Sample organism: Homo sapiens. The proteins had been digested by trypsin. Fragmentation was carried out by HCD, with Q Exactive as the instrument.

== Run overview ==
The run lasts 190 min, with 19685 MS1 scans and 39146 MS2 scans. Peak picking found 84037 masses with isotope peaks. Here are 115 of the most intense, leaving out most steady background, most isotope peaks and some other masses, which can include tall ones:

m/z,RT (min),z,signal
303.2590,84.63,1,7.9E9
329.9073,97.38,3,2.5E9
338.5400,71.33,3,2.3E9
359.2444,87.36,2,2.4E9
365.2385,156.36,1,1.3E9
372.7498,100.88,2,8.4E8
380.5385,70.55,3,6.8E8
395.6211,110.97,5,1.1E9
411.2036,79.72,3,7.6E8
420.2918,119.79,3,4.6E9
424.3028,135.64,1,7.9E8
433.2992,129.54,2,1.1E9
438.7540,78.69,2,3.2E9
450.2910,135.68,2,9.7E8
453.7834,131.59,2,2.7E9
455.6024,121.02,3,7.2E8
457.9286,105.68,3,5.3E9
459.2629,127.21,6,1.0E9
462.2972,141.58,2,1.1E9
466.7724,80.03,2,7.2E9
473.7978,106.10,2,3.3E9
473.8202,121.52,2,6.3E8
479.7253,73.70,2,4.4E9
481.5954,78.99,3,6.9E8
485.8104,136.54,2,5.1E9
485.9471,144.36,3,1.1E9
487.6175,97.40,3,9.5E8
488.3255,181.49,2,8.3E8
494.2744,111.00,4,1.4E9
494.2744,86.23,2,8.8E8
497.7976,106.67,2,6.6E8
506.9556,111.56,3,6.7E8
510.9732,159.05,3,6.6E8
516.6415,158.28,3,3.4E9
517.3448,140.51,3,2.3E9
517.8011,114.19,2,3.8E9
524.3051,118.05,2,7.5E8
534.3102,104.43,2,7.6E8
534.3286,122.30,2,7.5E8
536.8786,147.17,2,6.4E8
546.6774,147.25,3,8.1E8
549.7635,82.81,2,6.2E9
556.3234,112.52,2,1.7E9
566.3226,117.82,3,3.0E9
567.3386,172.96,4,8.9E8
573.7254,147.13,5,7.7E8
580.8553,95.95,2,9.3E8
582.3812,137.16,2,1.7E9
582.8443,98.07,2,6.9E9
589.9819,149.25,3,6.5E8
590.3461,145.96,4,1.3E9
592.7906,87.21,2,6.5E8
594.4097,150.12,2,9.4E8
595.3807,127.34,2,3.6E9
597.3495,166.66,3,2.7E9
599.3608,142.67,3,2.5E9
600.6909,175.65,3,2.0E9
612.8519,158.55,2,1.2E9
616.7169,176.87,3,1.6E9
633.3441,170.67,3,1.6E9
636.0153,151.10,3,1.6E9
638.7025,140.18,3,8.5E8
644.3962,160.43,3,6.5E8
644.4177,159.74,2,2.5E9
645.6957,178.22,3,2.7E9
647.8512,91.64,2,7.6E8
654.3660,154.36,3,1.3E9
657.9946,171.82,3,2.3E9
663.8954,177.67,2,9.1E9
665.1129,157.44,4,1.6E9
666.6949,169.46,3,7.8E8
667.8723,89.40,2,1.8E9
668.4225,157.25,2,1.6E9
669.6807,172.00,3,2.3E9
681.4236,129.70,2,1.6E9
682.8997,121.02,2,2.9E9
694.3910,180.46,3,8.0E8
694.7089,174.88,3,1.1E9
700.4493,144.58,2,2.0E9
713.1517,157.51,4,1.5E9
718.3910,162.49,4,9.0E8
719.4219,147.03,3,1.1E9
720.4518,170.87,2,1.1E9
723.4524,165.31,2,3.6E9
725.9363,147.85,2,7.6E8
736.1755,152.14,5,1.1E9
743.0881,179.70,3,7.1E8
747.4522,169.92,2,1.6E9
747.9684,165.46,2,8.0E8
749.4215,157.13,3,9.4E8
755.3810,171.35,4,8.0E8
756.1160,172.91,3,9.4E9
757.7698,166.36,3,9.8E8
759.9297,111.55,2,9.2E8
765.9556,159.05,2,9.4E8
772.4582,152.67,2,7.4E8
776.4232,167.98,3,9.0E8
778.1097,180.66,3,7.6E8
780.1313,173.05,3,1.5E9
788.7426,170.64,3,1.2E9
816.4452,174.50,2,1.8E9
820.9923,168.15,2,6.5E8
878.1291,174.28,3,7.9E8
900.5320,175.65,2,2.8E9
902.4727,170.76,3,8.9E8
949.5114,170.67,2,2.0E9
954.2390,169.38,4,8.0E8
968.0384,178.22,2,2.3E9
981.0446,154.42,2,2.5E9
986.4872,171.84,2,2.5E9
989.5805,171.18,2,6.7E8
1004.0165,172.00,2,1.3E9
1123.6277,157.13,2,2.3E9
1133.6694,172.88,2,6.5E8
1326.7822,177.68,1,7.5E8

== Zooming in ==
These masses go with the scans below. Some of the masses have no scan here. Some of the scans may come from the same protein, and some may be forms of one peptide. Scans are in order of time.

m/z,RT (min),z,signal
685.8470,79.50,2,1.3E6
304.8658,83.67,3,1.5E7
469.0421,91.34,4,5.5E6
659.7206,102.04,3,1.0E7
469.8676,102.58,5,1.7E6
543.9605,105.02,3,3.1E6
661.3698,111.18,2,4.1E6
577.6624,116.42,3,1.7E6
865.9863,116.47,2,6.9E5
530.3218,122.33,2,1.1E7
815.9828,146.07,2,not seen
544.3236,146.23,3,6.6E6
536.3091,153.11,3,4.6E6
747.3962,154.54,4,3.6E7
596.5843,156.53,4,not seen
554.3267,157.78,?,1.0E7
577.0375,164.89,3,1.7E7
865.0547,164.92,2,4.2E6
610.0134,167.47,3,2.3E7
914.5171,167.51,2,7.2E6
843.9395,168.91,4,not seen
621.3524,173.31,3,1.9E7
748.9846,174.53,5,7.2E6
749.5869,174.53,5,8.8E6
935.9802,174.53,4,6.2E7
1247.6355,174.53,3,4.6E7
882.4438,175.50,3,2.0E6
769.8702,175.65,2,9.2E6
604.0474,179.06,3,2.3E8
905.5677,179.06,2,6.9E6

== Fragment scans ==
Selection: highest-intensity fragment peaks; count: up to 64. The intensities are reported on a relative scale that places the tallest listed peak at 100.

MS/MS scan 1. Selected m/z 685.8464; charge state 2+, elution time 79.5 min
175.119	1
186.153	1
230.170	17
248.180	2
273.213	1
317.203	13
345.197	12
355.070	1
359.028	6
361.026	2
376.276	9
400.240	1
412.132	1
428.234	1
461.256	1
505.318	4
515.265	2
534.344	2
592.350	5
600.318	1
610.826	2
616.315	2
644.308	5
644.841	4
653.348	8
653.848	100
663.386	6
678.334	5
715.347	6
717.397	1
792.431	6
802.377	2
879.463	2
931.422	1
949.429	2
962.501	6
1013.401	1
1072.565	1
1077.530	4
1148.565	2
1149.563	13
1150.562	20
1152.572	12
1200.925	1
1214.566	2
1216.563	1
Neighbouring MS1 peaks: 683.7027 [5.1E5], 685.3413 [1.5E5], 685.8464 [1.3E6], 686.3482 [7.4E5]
Candidate: [TMT6plex]-DM[Oxidation]SEASEK[TMT6plex]
Probability correct: 99%
Not ruled out: none
Peak identities: 653.848 (precursor-64^2); 230.170 (whole tag); 317.203 (a1); 345.197 (b1); 376.276 (y1); 715.347 (b5-64); 792.431 (y5); 663.386 (y4); 962.501 (y7-64); 592.350 (y3); 644.308 (b4-64); 505.318 (y2); 879.463 (y6); 802.377 (b6-64); 515.265 (b3-64); 931.422 (b7-64); 428.234 (b2-64)

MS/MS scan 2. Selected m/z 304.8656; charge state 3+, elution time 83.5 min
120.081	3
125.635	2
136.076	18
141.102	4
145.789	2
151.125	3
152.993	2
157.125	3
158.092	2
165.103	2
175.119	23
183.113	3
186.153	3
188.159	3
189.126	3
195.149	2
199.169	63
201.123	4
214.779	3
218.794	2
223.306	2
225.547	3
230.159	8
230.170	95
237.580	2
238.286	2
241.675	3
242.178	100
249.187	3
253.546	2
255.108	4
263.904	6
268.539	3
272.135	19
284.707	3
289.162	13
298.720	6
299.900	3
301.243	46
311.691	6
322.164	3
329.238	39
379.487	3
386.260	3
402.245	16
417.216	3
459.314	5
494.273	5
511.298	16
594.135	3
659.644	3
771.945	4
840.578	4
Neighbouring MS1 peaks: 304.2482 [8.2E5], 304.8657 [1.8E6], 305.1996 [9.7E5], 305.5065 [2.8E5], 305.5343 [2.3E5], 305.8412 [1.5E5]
Candidate: no reliable match

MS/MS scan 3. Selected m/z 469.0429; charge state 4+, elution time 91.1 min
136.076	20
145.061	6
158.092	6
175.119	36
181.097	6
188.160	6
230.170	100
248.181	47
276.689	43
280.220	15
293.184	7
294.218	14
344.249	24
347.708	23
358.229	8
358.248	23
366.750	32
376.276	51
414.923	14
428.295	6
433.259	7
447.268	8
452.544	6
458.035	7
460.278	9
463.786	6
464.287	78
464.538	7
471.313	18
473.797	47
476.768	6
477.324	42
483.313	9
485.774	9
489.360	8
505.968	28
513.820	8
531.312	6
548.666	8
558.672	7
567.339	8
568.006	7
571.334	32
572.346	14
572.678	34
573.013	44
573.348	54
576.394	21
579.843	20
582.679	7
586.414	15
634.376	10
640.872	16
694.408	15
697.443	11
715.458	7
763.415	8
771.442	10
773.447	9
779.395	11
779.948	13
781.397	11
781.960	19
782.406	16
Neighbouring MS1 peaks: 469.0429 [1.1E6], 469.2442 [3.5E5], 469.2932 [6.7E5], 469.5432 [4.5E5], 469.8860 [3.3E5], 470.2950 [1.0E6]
Candidate: [TMT6plex]-K[TMT6plex]QPDVDRVTK[TMT6plex]
Probability correct: 99%
Not ruled out: none
Peak identities: 230.170 (whole tag); 464.287 (b4^2); 376.276 (y1); 473.797 (y6^2); 477.324 (y2); 571.334 (b6^2); 366.750 (y4^2); 358.248 (b2^2); 576.394 (y3); 579.843 (y8^2); 640.872 (b7-17^2); 294.218 (b1^2); 513.820 (b5^2); 433.259 (b7^3); 464.538 (precursor-18^4); 531.312 (y7^2)

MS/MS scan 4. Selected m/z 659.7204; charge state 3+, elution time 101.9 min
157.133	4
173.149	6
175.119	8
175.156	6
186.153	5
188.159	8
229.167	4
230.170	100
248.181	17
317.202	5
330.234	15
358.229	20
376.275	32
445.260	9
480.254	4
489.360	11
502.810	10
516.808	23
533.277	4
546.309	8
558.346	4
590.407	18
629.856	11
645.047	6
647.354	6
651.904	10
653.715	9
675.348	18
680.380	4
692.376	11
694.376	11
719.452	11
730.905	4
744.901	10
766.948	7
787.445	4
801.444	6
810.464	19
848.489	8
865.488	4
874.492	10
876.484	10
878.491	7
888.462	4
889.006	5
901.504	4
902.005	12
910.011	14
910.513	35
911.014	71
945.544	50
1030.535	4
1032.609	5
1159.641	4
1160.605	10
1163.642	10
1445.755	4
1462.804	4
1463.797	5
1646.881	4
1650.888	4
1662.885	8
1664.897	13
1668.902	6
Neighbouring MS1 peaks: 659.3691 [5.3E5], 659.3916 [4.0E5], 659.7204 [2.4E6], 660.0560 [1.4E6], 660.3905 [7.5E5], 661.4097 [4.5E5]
Candidate: [TMT6plex]-QSTEK[TMT6plex]PEETLK[TMT6plex]
Probability correct: 99%
Not ruled out: none
Peak identities: 230.170 (whole tag); 945.544 (y6); 376.275 (y1); 516.808 (b5^2); 358.229 (b1); 810.464 (y10^2); 590.407 (y3); 675.348 (b4); 330.234 (a1); 489.360 (y2); 719.452 (y4); 629.856 (b7^2); 694.376 (b8^2); 651.904 (y7^2); 744.901 (b9^2); 445.260 (b2); 653.715 (precursor-18^3); 546.309 (b3); 848.489 (y5); 766.948 (y9^2); 647.354 (a4); 801.444 (b10^2); 1032.609 (b5)

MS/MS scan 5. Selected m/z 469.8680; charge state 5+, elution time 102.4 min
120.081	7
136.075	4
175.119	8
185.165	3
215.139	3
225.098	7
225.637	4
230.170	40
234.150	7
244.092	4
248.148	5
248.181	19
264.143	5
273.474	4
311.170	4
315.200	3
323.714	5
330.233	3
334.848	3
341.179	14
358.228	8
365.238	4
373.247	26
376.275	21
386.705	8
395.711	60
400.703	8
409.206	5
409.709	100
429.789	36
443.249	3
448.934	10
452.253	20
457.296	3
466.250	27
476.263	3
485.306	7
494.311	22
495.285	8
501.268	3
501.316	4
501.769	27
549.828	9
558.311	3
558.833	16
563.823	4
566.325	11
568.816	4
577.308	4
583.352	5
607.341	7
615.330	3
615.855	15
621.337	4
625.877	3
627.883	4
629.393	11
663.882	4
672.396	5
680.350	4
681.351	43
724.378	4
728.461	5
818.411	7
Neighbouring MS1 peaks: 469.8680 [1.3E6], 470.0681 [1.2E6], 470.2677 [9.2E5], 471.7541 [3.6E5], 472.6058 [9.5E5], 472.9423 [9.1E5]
Candidate: [TMT6plex]-QHADHLALNEEIVNRK[TMT6plex]
Probability correct: 99%
Not ruled out: none
Peak identities: 409.709 (b5^2); 681.351 (b4); 230.170 (whole tag); 429.789 (y5^2); 466.250 (b6^2); 501.769 (b7^2); 373.247 (y4^2); 494.311 (y6^2); 376.275 (y1); 558.833 (y7^2); 615.855 (y8^2); 341.179 (b4^2); 629.393 (y3-17); 566.325 (b3); 549.828 (y7-18^2); 358.228 (b1); 495.285 (b2); 400.703 (b5-18^2); 818.411 (b5); 485.306 (y6-18^2); 607.341 (y8-17^2); 728.461 (y4-17); 248.148 (b2^2); 672.396 (y9^2); 323.714 (y3^2); 311.170 (b6^3); 244.092 (internal NE); 273.474 (b5^3); 663.882 (y9-17^2); 315.200 (y3-17^2); 334.848 (b7^3); 330.233 (a1); 615.330 (b9^2); 558.311 (b8^2)

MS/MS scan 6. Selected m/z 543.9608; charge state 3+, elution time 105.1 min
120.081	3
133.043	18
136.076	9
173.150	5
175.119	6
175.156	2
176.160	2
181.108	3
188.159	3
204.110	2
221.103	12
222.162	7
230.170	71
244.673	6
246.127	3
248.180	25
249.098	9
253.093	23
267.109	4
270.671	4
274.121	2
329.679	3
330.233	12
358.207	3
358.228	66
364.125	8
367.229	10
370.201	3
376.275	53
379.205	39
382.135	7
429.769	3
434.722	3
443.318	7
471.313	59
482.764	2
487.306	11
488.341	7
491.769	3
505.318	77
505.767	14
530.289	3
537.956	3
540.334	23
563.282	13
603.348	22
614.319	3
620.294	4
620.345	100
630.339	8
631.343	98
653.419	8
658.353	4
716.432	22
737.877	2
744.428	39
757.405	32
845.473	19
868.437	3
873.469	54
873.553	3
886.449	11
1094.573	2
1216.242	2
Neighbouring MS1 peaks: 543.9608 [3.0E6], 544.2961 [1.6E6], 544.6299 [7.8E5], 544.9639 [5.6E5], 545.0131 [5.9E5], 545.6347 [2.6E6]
Candidate: [TMT6plex]-QLC[Carbamidomethyl]LEHDEK[TMT6plex]
Probability correct: 99%
Not ruled out: none
Peak identities: 620.345 (y3); 631.343 (b3); 505.318 (y2); 230.170 (whole tag); 358.228 (b1); 471.313 (b2); 873.469 (b5); 376.275 (y1); 744.428 (b4); 379.205 (y4^2); 757.405 (y4); 253.093 (internal HD); 716.432 (a4); 603.348 (a3); 845.473 (a5); 133.043 (immonium C(cam)); 505.767 (b6^2); 563.282 (b7^2); 330.233 (a1); 487.306 (y2-18); 886.449 (y5); 249.098 (internal EH-18); 364.125 (internal EHD-18); 382.135 (internal EHD); 443.318 (a2); 267.109 (internal EH); 370.201 (y4-18^2); 537.956 (precursor-18^3); 868.437 (y5-18); 246.127 (internal LC[Carbamidomethyl]-28); 614.319 (b3-17); 434.722 (y5-18^2); 274.121 (internal LC[Carbamidomethyl])

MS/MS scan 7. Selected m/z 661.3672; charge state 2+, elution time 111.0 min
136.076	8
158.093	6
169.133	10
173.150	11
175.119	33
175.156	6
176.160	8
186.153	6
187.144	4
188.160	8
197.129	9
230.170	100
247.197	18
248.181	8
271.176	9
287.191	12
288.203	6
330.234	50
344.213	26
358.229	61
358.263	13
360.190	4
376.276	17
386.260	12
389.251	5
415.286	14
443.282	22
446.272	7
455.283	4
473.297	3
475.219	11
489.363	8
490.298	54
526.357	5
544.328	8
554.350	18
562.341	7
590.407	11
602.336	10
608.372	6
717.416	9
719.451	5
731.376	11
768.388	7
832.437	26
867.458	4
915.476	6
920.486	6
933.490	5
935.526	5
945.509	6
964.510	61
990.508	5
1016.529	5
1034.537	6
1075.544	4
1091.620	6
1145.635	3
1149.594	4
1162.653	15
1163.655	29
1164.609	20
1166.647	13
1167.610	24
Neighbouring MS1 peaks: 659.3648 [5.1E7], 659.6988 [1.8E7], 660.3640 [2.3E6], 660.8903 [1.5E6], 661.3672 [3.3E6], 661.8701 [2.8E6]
Candidate: [TMT6plex]-QPVYDTTIR
Probability correct: 99%
Not ruled out: none
Peak identities: 230.170 (whole tag); 358.229 (b1); 964.510 (y8); 490.298 (y4); 330.234 (a1); 175.119 (y1); 832.437 (b5); 554.350 (b3); 475.219 (internal PVYD); 169.133 (internal PV-28); 197.129 (internal PV); 717.416 (b4); 271.176 (y2-17); 136.076 (immonium Y); 768.388 (y6); 288.203 (y2); 158.093 (y1-17); 1034.537 (b7); 915.476 (b6-18); 526.357 (a3); 1016.529 (b7-18); 389.251 (y3); 933.490 (b6); 455.283 (b2); 867.458 (y7); 360.190 (internal PVY)

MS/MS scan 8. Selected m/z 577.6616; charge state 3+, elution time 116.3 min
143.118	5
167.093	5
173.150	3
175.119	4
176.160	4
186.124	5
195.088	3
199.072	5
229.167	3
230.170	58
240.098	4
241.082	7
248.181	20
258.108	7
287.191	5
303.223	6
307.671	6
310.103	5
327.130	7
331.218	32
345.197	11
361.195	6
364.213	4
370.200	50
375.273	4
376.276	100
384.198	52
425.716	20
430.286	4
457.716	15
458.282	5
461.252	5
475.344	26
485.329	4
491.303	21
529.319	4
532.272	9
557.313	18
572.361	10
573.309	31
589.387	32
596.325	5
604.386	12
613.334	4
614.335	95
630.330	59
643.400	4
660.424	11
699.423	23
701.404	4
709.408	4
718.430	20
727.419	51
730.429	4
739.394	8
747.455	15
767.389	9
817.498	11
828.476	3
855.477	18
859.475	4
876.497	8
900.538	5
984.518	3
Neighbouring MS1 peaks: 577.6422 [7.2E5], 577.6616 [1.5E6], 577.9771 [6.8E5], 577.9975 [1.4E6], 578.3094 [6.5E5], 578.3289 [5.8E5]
Candidate: [TMT6plex]-TPEGLQESANVK[TMT6plex]
Probability correct: 99%
Not ruled out: none
Peak identities: 376.276 (y1); 614.335 (b4); 230.170 (whole tag); 727.419 (b5); 589.387 (y3); 331.218 (b1); 475.344 (y2); 699.423 (a5); 855.477 (b6); 557.313 (b3); 747.455 (y5); 660.424 (y4); 572.361 (y3-17); 876.497 (y6); 258.108 (internal QE); 303.223 (a1); 596.325 (b4-18); 529.319 (a3); 709.408 (b5-18); 643.400 (y4-17); 240.098 (internal QE-18); 859.475 (y6-17); 730.429 (y5-17); 984.518 (b7)
Probable second peptide in the scan: [TMT6plex]-DIDGHM[Oxidation]VNLDK[TMT6plex], 3+, precursor 577.64. Ions: 458.282 (b2); 491.303 (y2); 573.309 (b3); 604.386 (y3); 630.330 (b4); 718.430 (y4); 767.389 (b5); 817.498 (y5)

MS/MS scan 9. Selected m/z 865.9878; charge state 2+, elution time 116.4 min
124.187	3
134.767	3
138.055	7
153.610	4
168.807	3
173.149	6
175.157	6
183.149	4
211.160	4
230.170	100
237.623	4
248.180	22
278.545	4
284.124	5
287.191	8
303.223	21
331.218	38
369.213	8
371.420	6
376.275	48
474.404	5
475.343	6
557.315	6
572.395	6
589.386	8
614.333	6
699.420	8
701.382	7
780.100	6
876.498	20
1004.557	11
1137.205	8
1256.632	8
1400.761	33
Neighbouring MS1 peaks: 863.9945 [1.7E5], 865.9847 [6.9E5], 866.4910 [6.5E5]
The same neutral mass as scan 8, at another charge and at about the same time. Recurring here: scan 8's b1, b3, b4, y1, y2, y3 and y6.
Candidate: [TMT6plex]-TPEGLQESANVK[TMT6plex]
Probability correct: 99%
Not ruled out: none
Peak identities: 230.170 (whole tag); 376.275 (y1); 331.218 (b1); 1400.761 (y11); 303.223 (a1); 876.498 (y6); 1004.557 (y7); 1256.632 (b10); 589.386 (y3); 557.315 (b3); 614.333 (b4); 475.343 (y2); 284.124 (internal PEG)

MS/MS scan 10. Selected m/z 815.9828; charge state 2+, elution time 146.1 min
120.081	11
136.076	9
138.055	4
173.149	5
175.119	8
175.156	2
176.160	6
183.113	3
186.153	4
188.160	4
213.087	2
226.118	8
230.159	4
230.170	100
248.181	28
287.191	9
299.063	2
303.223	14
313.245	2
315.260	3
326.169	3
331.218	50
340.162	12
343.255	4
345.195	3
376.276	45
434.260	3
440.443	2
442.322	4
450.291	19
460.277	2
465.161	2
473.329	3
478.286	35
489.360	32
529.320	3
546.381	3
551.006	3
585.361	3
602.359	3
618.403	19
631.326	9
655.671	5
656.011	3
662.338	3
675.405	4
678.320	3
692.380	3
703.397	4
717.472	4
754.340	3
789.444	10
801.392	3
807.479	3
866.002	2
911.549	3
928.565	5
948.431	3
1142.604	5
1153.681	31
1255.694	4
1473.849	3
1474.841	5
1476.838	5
Candidate: [TMT6plex]-TFPQNPVELK[TMT6plex]
Probability correct: 99%
Not ruled out: none
Peak identities: 230.170 (whole tag); 331.218 (b1); 376.276 (y1); 478.286 (b2); 489.360 (y2); 1153.681 (y8); 618.403 (y3); 450.291 (a2); 303.223 (a1); 340.162 (internal PQN); 120.081 (immonium F); 226.118 (internal PQ); 928.565 (y6); 1142.604 (b8); 1255.694 (b9); 675.405 (a4); 717.472 (y4); 703.397 (b4); 326.169 (internal PVE); 460.277 (b2-18)

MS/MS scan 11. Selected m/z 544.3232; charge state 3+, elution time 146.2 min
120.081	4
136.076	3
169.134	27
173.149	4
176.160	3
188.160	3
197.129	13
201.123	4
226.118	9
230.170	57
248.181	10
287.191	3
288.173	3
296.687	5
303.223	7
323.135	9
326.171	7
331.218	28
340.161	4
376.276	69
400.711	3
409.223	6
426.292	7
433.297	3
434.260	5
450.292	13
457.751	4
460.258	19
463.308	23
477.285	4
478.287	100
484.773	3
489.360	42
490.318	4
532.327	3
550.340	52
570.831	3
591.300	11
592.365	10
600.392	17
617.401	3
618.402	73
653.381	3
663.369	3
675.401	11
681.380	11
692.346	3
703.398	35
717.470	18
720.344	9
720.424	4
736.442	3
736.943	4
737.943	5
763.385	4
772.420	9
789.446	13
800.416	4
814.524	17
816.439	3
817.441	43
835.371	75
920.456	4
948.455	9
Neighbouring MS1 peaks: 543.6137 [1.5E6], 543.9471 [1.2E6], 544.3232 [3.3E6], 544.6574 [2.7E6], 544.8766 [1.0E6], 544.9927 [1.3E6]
Same neutral mass as scan 10, in a different charge state and at about the same time. Recurring here: scan 10's b1, b2, b4, y1, y2, y3 and y4.
Candidate: [TMT6plex]-TFPQNPVELK[TMT6plex]
Probability correct: 99%
Not ruled out: none
Peak identities: 478.287 (b2); 618.402 (y3); 376.276 (y1); 230.170 (whole tag); 817.441 (b5); 489.360 (y2); 703.398 (b4); 331.218 (b1); 169.134 (internal PV-28); 717.470 (y4); 600.392 (y3-18); 814.524 (y5); 197.129 (internal PV); 789.446 (a5); 450.292 (a2); 675.401 (a4); 226.118 (internal PQ); 303.223 (a1); 326.171 (internal PVE); 340.161 (internal PQN); 120.081 (immonium F); 800.416 (b5-17)
Probable second peptide in the scan: [TMT6plex]-TEMEDLMSSK[TMT6plex], 3+, precursor 543.61. Ions: 460.258 (b2); 463.308 (y2); 550.340 (y3); 591.300 (b3); 681.380 (y4); 720.344 (b4); 835.371 (b5); 948.455 (b6)

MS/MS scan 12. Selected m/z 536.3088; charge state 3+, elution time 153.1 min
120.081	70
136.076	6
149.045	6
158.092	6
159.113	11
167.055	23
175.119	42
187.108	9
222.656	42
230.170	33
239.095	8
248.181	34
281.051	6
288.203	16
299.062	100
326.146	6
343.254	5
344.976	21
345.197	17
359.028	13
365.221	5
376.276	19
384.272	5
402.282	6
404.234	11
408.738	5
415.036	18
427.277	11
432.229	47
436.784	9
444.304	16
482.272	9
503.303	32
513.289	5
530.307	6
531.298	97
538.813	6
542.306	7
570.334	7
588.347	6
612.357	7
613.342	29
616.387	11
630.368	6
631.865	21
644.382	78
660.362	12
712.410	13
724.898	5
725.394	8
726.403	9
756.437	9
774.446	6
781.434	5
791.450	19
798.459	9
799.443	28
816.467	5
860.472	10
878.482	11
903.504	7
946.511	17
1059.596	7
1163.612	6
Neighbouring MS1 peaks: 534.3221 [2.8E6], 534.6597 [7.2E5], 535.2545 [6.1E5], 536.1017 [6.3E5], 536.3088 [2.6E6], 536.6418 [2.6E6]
Candidate: [TMT6plex]-DSVLFSVADRLR
Probability correct: 99%
Not ruled out: none
Peak identities: 531.298 (b3); 644.382 (b4); 120.081 (immonium F); 432.229 (b2); 222.656 (y3^2); 175.119 (y1); 230.170 (whole tag); 503.303 (a3); 613.342 (y5-17); 799.443 (y7-17); 631.865 (y11^2); 791.450 (b5); 345.197 (b1); 946.511 (y8-17); 444.304 (y3); 288.203 (y2); 712.410 (y6-17); 660.362 (b10^2); 159.113 (internal SV-28); 404.234 (a2); 616.387 (a4); 878.482 (b6); 427.277 (y3-17); 860.472 (b6-18); 798.459 (y7-18); 187.108 (internal SV); 482.272 (y8^2); 542.306 (y4-17); 1059.596 (y9-17); 612.357 (y5-18); 538.813 (y9^2); 1163.612 (b9); 158.092 (y1-17); 588.347 (y10^2); 530.307 (precursor-18^3); 630.368 (y5); 408.738 (y7^2); 513.289 (b3-18); 816.467 (y7); 365.221 (y6^2)

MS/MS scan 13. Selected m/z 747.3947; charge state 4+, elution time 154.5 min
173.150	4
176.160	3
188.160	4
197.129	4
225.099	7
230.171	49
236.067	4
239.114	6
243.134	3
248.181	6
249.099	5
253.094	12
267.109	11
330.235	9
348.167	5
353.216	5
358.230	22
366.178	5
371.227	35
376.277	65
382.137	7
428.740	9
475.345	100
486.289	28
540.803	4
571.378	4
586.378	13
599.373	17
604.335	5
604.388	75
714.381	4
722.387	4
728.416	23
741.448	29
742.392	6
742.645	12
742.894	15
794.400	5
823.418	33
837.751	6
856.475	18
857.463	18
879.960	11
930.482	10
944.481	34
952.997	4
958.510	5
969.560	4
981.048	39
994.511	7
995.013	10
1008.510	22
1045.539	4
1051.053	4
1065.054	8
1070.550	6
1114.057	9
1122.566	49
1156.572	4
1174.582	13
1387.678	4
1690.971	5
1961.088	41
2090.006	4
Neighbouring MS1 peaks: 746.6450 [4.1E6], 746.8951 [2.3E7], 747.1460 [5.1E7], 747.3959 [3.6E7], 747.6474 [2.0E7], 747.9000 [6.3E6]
Candidate: [TMT6plex]-QQLEETSEIRSDLEQLDHEVK[TMT6plex] isolated at M+2
Probability correct: 99%
Not ruled out: none
Peak identities: 475.345 (y2); 604.388 (y3); 376.277 (y1); 1122.566 (b17^2); 230.171 (whole tag); 371.227 (y4^2); 944.481 (b14^2); 823.418 (b12^2); 741.448 (y4); 486.289 (b2); 728.416 (b4); 1008.510 (b15^2); 358.230 (b1); 856.475 (y5); 857.463 (b5); 599.373 (b3); 742.894 (precursor-17^4+i); 586.378 (y3-18); 1174.582 (b8); 253.094 (internal DH); 742.645 (precursor-17^4); 267.109 (internal HE); 879.960 (b13^2); 330.235 (a1); 1114.057 (b17-17^2); 428.740 (y5^2); 1065.054 (b16^2); 225.099 (internal DH-28); 382.137 (internal DHE); 239.114 (internal HE-28); 742.392 (precursor-18^4); 958.510 (b6); 249.099 (internal HE-18); 794.400 (b18^3); 604.335 (y13^3); 366.178 (internal LDH); 722.387 (b10^2); 571.378 (a3); 1045.539 (b7); 1156.572 (b8-18); 969.560 (y6); 540.803 (y7-17^2); 243.134 (internal LE)

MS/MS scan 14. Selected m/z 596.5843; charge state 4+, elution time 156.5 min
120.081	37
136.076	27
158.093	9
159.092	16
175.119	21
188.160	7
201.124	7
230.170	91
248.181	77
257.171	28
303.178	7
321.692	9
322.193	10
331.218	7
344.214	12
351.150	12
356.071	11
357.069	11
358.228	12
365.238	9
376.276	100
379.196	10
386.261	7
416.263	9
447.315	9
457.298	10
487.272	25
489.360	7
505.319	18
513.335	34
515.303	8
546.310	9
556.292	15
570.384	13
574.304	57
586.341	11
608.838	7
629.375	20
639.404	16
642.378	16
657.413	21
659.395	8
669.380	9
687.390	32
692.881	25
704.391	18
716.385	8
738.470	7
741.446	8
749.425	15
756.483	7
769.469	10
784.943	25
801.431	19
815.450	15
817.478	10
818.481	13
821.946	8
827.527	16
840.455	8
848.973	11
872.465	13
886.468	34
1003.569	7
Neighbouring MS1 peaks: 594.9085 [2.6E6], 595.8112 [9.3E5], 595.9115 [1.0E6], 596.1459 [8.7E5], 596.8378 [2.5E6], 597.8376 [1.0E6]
Candidate: [TMT6plex]-QESLQAILNRMEEVHK[TMT6plex]
Probability correct: 99%
Not ruled out: none
Peak identities: 376.276 (y1); 230.170 (whole tag); 574.304 (b3); 513.335 (y2); 687.390 (b4); 257.171 (y2^2); 487.272 (b2); 784.943 (y11^2); 692.881 (y9^2); 749.425 (y10^2); 556.292 (b3-18); 815.450 (b5); 358.228 (b1); 848.973 (y12^2); 546.310 (a3); 669.380 (b4-18); 840.455 (y12-17^2); 659.395 (a4); 741.446 (y4); 821.946 (b12^2); 201.124 (internal SL)

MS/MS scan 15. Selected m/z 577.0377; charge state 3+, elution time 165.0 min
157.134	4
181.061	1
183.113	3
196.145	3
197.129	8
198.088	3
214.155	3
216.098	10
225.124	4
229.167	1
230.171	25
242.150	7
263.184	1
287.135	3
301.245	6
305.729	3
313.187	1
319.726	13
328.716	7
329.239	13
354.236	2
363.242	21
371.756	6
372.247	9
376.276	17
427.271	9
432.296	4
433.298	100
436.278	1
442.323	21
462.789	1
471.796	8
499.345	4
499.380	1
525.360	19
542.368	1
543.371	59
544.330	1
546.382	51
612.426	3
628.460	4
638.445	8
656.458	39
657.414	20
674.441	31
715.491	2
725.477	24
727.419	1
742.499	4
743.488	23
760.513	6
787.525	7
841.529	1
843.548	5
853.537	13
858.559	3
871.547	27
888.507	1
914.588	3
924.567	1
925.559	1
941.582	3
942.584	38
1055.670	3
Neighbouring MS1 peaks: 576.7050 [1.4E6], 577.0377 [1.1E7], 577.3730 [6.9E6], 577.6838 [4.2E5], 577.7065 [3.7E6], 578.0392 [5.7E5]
Candidate: [TMT6plex]-VLTLSQAIQLGK[TMT6plex]
Probability correct: 99%
Not ruled out: none
Peak identities: 433.298 (y2); 543.371 (b3); 546.382 (y3); 656.458 (b4); 942.584 (b7); 674.441 (y4); 871.547 (b6); 230.171 (whole tag); 725.477 (b5-18); 743.488 (b5); 442.323 (b2); 657.414 (y4-17); 525.360 (b3-18); 376.276 (y1); 329.239 (b1); 853.537 (b6-18); 216.098 (internal SQ); 638.445 (b4-18); 787.525 (y5); 242.150 (internal IQ); 301.245 (a1); 843.548 (a6); 628.460 (a4); 287.135 (internal SQA); 214.155 (internal IQ-28); 198.088 (internal SQ-18); 914.588 (a7); 1055.670 (b8); 858.559 (y6); 715.491 (a5); 313.187 (internal QAI); 841.529 (y6-17); 925.559 (b7-17); 924.567 (b7-18)

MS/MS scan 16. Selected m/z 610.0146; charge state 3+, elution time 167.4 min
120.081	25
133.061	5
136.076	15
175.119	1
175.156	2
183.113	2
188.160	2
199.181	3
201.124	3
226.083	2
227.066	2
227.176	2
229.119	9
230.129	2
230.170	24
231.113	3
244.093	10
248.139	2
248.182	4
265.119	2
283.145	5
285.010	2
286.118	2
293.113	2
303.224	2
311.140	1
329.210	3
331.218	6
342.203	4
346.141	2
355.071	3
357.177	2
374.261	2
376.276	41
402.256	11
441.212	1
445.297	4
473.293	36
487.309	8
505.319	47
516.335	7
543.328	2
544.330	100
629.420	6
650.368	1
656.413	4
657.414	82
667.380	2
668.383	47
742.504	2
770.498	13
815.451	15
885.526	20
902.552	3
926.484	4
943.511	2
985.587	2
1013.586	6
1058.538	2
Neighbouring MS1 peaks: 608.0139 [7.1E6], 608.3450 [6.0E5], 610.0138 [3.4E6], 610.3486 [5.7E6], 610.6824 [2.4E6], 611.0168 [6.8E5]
Candidate: [TMT6plex]-TAAALLDQFYEK[TMT6plex]
Probability correct: 99%
Not ruled out: none
Peak identities: 544.330 (b4); 657.414 (b5); 505.319 (y2); 668.383 (y3); 376.276 (y1); 473.293 (b3); 120.081 (immonium F); 230.170 (whole tag); 885.526 (b7); 136.076 (immonium Y); 815.451 (y4); 770.498 (b6); 402.256 (b2); 244.093 (internal DQ); 229.119 (internal LD); 487.309 (y2-18); 516.335 (a4); 629.420 (a5); 331.218 (b1); 1013.586 (b8); 283.145 (internal FY-28); 926.484 (y5-17); 342.203 (internal LLD); 445.297 (a3); 201.124 (internal LD-28); 199.181 (internal LL-28); 303.224 (a1); 357.177 (internal LDQ); 1058.538 (y6); 943.511 (y5); 227.176 (internal LL); 374.261 (a2); 293.113 (internal YE); 985.587 (a8); 742.504 (a6); 265.119 (internal YE-28); 311.140 (internal FY); 650.368 (y3-18)

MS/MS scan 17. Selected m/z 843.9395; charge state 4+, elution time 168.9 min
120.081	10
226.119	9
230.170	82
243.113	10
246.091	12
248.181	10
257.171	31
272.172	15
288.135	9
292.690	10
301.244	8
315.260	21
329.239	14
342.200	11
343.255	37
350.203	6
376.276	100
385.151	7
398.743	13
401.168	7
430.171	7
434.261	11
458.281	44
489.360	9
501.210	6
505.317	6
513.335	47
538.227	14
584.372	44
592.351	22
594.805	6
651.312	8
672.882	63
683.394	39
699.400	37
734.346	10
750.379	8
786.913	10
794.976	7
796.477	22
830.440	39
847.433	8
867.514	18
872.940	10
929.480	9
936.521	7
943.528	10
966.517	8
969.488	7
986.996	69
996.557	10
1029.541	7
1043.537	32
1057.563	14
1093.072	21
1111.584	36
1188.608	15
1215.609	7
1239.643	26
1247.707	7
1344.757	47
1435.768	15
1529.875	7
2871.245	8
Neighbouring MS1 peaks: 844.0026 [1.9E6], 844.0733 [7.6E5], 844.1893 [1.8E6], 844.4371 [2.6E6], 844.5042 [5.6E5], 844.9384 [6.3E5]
Candidate: [TMT6plex]-VEPQLAEDQPVHGDLDLVMNLMDAHK[TMT6plex]
Probability correct: 99%
Not ruled out: none
Peak identities: 376.276 (y1); 230.170 (whole tag); 986.996 (b16^2); 513.335 (y2); 458.281 (b2); 584.372 (y3); 830.440 (y5); 683.394 (b4); 699.400 (y4); 1111.584 (b8); 1043.537 (b17^2); 257.171 (y2^2); 1239.643 (b9); 796.477 (b5); 1093.072 (b18^2); 867.514 (b6); 1188.608 (y8); 1435.768 (b11); 1057.563 (y7); 329.239 (b1); 246.091 (internal MN); 342.200 (internal LDL); 996.557 (b7); 292.690 (y3^2); 943.528 (y6); 872.940 (b14^2); 786.913 (b12^2); 226.119 (internal PQ); 929.480 (b15^2); 301.244 (a1); 1215.609 (b20^2); 401.168 (internal GDLD); 969.488 (y15^2); 350.203 (y4^2); 594.805 (y8^2)

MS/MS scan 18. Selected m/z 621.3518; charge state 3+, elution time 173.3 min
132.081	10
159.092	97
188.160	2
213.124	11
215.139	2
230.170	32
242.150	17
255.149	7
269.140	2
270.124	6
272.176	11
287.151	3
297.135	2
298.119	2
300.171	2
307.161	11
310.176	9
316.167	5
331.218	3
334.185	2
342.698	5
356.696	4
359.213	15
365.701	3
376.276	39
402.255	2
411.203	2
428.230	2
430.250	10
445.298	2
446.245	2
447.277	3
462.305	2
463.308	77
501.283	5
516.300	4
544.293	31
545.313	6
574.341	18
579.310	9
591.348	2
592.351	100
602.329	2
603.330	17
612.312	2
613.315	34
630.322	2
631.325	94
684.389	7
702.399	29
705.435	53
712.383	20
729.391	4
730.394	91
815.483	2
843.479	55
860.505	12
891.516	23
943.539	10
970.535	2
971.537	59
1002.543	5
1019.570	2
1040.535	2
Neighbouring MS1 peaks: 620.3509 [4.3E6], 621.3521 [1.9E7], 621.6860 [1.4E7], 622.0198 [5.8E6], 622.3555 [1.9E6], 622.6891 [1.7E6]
Candidate: [TMT6plex]-EANSVLQWLESK[TMT6plex]
Probability correct: 99%
Not ruled out: none
Peak identities: 592.351 (y3); 159.092 (immonium W); 631.325 (b4); 730.394 (b5); 463.308 (y2); 971.537 (b7); 843.479 (b6); 705.435 (y4); 376.276 (y1); 613.315 (b4-18); 230.170 (whole tag); 544.293 (b3); 702.399 (a5); 891.516 (y5); 712.383 (b5-18); 574.341 (y3-18); 603.330 (a4); 242.150 (internal LQ); 359.213 (b1); 272.176 (internal WL-28); 430.250 (b2); 943.539 (a7); 1002.543 (y6-17); 501.283 (y6-18^2); 516.300 (a3); 331.218 (a1); 428.230 (internal LQW); 815.483 (a6); 402.255 (a2); 1019.570 (y6); 300.171 (internal WL); 445.298 (y2-18)

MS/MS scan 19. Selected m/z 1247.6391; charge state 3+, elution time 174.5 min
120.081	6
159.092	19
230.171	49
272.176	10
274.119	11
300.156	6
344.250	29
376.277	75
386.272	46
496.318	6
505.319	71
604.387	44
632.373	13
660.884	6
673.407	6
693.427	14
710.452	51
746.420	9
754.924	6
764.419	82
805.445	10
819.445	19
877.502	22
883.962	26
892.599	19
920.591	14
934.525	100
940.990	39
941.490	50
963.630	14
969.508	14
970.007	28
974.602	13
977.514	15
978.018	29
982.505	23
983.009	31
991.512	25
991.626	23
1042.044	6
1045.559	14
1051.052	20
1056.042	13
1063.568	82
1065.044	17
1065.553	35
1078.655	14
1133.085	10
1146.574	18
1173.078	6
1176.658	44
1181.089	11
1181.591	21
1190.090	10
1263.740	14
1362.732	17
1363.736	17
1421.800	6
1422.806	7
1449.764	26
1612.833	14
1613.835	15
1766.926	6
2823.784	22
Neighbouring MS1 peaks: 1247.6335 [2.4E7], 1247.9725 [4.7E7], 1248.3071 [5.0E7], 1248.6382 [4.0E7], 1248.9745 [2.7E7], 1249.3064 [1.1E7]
Candidate: [TMT6plex]-RPLNPLASGQGTSEENTFYSWLEGLC[Carbamidomethyl]VEK[TMT6plex]
Probability correct: 99%
Not ruled out: none
Peak identities: 934.525 (y6); 764.419 (y4); 1063.568 (y7); 376.277 (y1); 505.319 (y2); 710.452 (b4); 941.490 (b16^2+i); 230.171 (whole tag); 386.272 (b1); 604.387 (y3); 1176.658 (y8); 940.990 (b16^2); 1065.553 (b18^2+i); 983.009 (b17-18^2+i); 883.962 (b15^2); 1449.764 (y10); 991.512 (b17^2); 982.505 (b17-18^2); 991.626 (b7); 877.502 (y5); 1181.591 (b20-17^2); 819.445 (b14^2); 892.599 (a6); 159.092 (immonium W); 1146.574 (b19^2); 1363.736 (y9+i); 1362.732 (y9); 1065.044 (b18^2); 1613.835 (y11+i); 693.427 (b4-17); 963.630 (a7); 1078.655 (b8); 920.591 (b6); 1612.833 (y11); 1263.740 (b10); 1045.559 (y7-18); 632.373 (b10^2); 1056.042 (b18-18^2); 974.602 (b7-17); 1181.089 (b20-18^2); 274.119 (internal SW); 1190.090 (b20^2); 1422.806 (b12+i); 120.081 (immonium F); 1766.926 (b15); 496.318 (b7^2); 754.924 (b13^2); 660.884 (b11^2); 1421.800 (b12); 300.156 (internal LEG)

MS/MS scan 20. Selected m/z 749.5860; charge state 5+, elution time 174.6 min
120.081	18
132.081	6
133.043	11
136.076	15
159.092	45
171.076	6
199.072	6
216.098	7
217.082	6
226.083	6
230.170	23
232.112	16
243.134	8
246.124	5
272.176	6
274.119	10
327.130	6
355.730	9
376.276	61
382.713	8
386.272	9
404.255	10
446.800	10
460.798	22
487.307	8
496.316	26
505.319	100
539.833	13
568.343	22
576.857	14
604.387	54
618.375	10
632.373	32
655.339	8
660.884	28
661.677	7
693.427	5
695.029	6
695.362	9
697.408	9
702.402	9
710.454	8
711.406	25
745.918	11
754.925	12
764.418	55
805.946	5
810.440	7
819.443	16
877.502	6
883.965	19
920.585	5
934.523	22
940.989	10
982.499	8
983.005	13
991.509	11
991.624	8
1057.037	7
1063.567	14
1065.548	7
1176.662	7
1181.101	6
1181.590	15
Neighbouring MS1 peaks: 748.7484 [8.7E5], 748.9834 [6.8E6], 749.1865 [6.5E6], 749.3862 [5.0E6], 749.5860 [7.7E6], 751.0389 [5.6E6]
Candidate: [TMT6plex]-RPLNPLASGQGTSEENTFYSWLEGLC[Carbamidomethyl]VEK[TMT6plex] isolated at M+3
Probability correct: 99%
Not ruled out: none
Peak identities: 505.319 (y2); 376.276 (y1); 764.418 (y4); 604.387 (y3); 159.092 (immonium W); 632.373 (b10^2); 660.884 (b11^2); 496.316 (b7^2); 711.406 (b12^2); 230.170 (whole tag); 934.523 (y6); 568.343 (b9^2); 460.798 (b6^2); 883.965 (b15^2); 120.081 (immonium F); 819.443 (b14^2); 136.076 (immonium Y); 1181.590 (b20-17^2); 1063.567 (y7); 539.833 (b8^2); 983.005 (b17-17^2); 754.925 (b13^2); 133.043 (immonium C(cam)); 991.509 (b17^2); 745.918 (b13-18^2); 940.989 (b16^2); 274.119 (internal SW); 404.255 (b5^2); 702.402 (b12-18^2); 355.730 (b4^2); 386.272 (b1); 382.713 (y4^2); 710.454 (b4); 487.307 (y2-18); 982.499 (b17-18^2); 243.134 (internal LE); 991.624 (b7); 810.440 (b14-18^2); 216.098 (internal NT); 217.082 (internal SE); 877.502 (y5); 199.072 (internal SE-18); 693.427 (b4-17); 920.585 (b6); 246.124 (internal SW-28)

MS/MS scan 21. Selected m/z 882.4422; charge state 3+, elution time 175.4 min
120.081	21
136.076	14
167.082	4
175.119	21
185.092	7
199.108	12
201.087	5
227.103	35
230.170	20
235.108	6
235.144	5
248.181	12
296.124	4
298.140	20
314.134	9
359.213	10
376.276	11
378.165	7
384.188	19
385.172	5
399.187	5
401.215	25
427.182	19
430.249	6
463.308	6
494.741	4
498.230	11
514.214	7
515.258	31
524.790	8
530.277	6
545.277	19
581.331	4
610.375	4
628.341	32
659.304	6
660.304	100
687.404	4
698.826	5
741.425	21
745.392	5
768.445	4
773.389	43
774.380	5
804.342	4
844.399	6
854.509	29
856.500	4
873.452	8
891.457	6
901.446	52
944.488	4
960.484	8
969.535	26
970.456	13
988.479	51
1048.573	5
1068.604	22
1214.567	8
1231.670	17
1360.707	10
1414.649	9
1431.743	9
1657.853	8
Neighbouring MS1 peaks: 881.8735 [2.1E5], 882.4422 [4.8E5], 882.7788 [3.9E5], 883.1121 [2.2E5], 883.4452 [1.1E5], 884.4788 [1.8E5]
Candidate: [TMT6plex]-EADDIQSPEAEYVDLLLNPER
Probability correct: 99%
Not ruled out: none
Peak identities: 660.304 (b4); 901.446 (b6); 988.479 (b7); 773.389 (b5); 227.103 (internal PE); 628.341 (y5); 515.258 (y4); 854.509 (y7); 969.535 (y8); 401.215 (y3); 1068.604 (y9); 741.425 (y6); 175.119 (y1); 230.170 (whole tag); 298.140 (internal PEA); 427.182 (internal PEAE); 384.188 (y3-17); 545.277 (b3); 1231.670 (y10); 136.076 (immonium Y); 199.108 (internal PE-28); 498.230 (y4-17); 1360.707 (y11); 359.213 (b1); 1414.649 (b11); 314.134 (internal SPE); 1431.743 (y12); 960.484 (a7); 873.452 (a6); 1657.853 (y14); 1214.567 (b9); 378.165 (internal YVD); 185.092 (internal SP); 430.249 (b2); 385.172 (internal SPEA); 201.087 (internal EA); 745.392 (a5); 167.082 (internal SP-18); 296.124 (internal SPE-18)

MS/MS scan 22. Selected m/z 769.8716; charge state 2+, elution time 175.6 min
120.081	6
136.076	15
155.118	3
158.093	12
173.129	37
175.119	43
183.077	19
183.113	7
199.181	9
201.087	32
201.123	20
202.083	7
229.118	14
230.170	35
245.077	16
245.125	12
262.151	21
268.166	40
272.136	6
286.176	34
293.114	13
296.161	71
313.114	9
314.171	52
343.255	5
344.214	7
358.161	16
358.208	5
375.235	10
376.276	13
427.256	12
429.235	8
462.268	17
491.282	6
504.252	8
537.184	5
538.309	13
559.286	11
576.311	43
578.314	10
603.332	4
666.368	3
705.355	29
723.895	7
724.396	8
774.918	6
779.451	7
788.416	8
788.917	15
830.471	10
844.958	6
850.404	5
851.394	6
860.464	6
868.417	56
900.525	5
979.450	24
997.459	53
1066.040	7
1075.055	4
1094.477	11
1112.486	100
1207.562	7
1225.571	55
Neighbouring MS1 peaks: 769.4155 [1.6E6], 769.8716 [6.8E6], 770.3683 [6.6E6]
Candidate: [Acetyl]-ASILDEYENSLSR
Probability correct: 99%
Not ruled out: none
Peak identities: 1112.486 (y9); 296.161 (b3-18); 868.417 (y7); 1225.571 (y10); 997.459 (y8); 314.171 (b3); 175.119 (y1); 576.311 (y5); 173.129 (internal SI-28); 286.176 (a3); 201.087 (b2); 705.355 (y6); 979.450 (y8-18); 262.151 (y2); 201.123 (internal SI); 183.077 (b2-18); 462.268 (y4); 245.077 (internal DE); 358.161 (internal LDE); 136.076 (immonium Y); 229.118 (internal LD); 293.114 (internal EY); 158.093 (y1-17); 245.125 (y2-17); 427.256 (b4); 559.286 (y5-17); 1094.477 (y9-18); 375.235 (y3); 429.235 (internal SILD); 183.113 (internal SI-18); 1207.562 (y10-18); 202.083 (internal NS); 851.394 (y7-17); 358.208 (y3-17); 537.184 (internal DEYE); 850.404 (y7-18)

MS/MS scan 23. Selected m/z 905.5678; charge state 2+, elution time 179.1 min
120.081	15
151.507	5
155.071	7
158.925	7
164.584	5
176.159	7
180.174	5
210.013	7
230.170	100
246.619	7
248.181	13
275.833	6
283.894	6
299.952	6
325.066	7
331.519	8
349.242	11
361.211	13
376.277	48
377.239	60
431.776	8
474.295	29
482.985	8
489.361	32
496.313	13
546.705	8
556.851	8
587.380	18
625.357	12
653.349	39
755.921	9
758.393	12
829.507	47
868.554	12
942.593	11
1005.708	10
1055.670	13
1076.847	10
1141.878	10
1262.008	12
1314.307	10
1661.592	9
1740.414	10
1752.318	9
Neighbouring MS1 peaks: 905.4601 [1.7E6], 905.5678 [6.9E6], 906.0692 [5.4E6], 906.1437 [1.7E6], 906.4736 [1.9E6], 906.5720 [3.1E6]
Candidate: [TMT6plex]-MLLLEILHEIK[TMT6plex]
Probability correct: 99%
Not ruled out: none
Peak identities: 230.170 (whole tag); 376.277 (y1); 829.507 (b5); 489.361 (y2); 474.295 (b2); 587.380 (b3); 1055.670 (b7); 361.211 (b1); 868.554 (y5); 942.593 (b6)

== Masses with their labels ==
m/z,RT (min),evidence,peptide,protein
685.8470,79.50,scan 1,[TMT6plex]-DM[Oxidation]SEASEK[TMT6plex],AKAP12
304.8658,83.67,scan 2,not assigned,-
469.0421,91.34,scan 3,[TMT6plex]-K[TMT6plex]QPDVDRVTK[TMT6plex],MACF1
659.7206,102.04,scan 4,[TMT6plex]-QSTEK[TMT6plex]PEETLK[TMT6plex],AKAP12
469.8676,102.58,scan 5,[TMT6plex]-QHADHLALNEEIVNRK[TMT6plex],a variant or close relative of MACF1
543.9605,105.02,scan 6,[TMT6plex]-QLC[Carbamidomethyl]LEHDEK[TMT6plex],MACF1
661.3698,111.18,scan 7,[TMT6plex]-QPVYDTTIR,MACF1
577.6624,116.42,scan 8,[TMT6plex]-TPEGLQESANVK[TMT6plex],MACF1
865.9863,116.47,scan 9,[TMT6plex]-TPEGLQESANVK[TMT6plex],MACF1
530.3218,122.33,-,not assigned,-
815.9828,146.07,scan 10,[TMT6plex]-TFPQNPVELK[TMT6plex],MACF1
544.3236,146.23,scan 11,[TMT6plex]-TFPQNPVELK[TMT6plex],MACF1
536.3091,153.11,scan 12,[TMT6plex]-DSVLFSVADRLR,MACF1
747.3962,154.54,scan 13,[TMT6plex]-QQLEETSEIRSDLEQLDHEVK[TMT6plex] isolated at M+2,MACF1
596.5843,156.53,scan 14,[TMT6plex]-QESLQAILNRMEEVHK[TMT6plex],MACF1
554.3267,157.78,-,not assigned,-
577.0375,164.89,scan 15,[TMT6plex]-VLTLSQAIQLGK[TMT6plex],MACF1
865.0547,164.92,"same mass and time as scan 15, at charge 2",[TMT6plex]-VLTLSQAIQLGK[TMT6plex],MACF1
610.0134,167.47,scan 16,[TMT6plex]-TAAALLDQFYEK[TMT6plex],SRPX
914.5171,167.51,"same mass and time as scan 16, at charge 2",[TMT6plex]-TAAALLDQFYEK[TMT6plex],SRPX
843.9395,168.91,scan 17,[TMT6plex]-VEPQLAEDQPVHGDLDLVMNLMDAHK[TMT6plex],MACF1
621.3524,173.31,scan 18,[TMT6plex]-EANSVLQWLESK[TMT6plex],MACF1
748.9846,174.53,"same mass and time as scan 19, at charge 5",[TMT6plex]-RPLNPLASGQGTSEENTFYSWLEGLC[Carbamidomethyl]VEK[TMT6plex],ERO1A
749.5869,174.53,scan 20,[TMT6plex]-RPLNPLASGQGTSEENTFYSWLEGLC[Carbamidomethyl]VEK[TMT6plex] isolated at M+3,ERO1A
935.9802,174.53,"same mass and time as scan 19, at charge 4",[TMT6plex]-RPLNPLASGQGTSEENTFYSWLEGLC[Carbamidomethyl]VEK[TMT6plex],ERO1A
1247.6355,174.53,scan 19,[TMT6plex]-RPLNPLASGQGTSEENTFYSWLEGLC[Carbamidomethyl]VEK[TMT6plex],ERO1A
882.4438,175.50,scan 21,[TMT6plex]-EADDIQSPEAEYVDLLLNPER,ERO1A
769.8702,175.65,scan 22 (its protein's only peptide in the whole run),[Acetyl]-ASILDEYENSLSR,VPS18 (rests on one peptide)
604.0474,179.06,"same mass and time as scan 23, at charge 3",[TMT6plex]-MLLLEILHEIK[TMT6plex],ERO1A
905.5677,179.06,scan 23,[TMT6plex]-MLLLEILHEIK[TMT6plex],ERO1A

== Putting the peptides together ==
- Scans 1 and 4: 2 peptides of A-kinase anchor protein 12 (AKAP12, Q02952). These scans cover residues 234-244 and 1633-1640 of its 1782 residues.
- Scans 3, 5, 6, 7, 8, 9, 10, 11, 12, 13, 14, 15, 17 and 18: 12 peptides of Microtubule-actin cross-linking factor 1, isoforms 1/2/3/4/5 (MACF1, Q9UPN3) or of its close relatives.
- Scans 19, 20, 21 and 23: 3 peptides of ERO1-like protein alpha (ERO1A, Q96HE7). These scans cover residues 167-187, 216-244 and 342-352 of its 468 residues.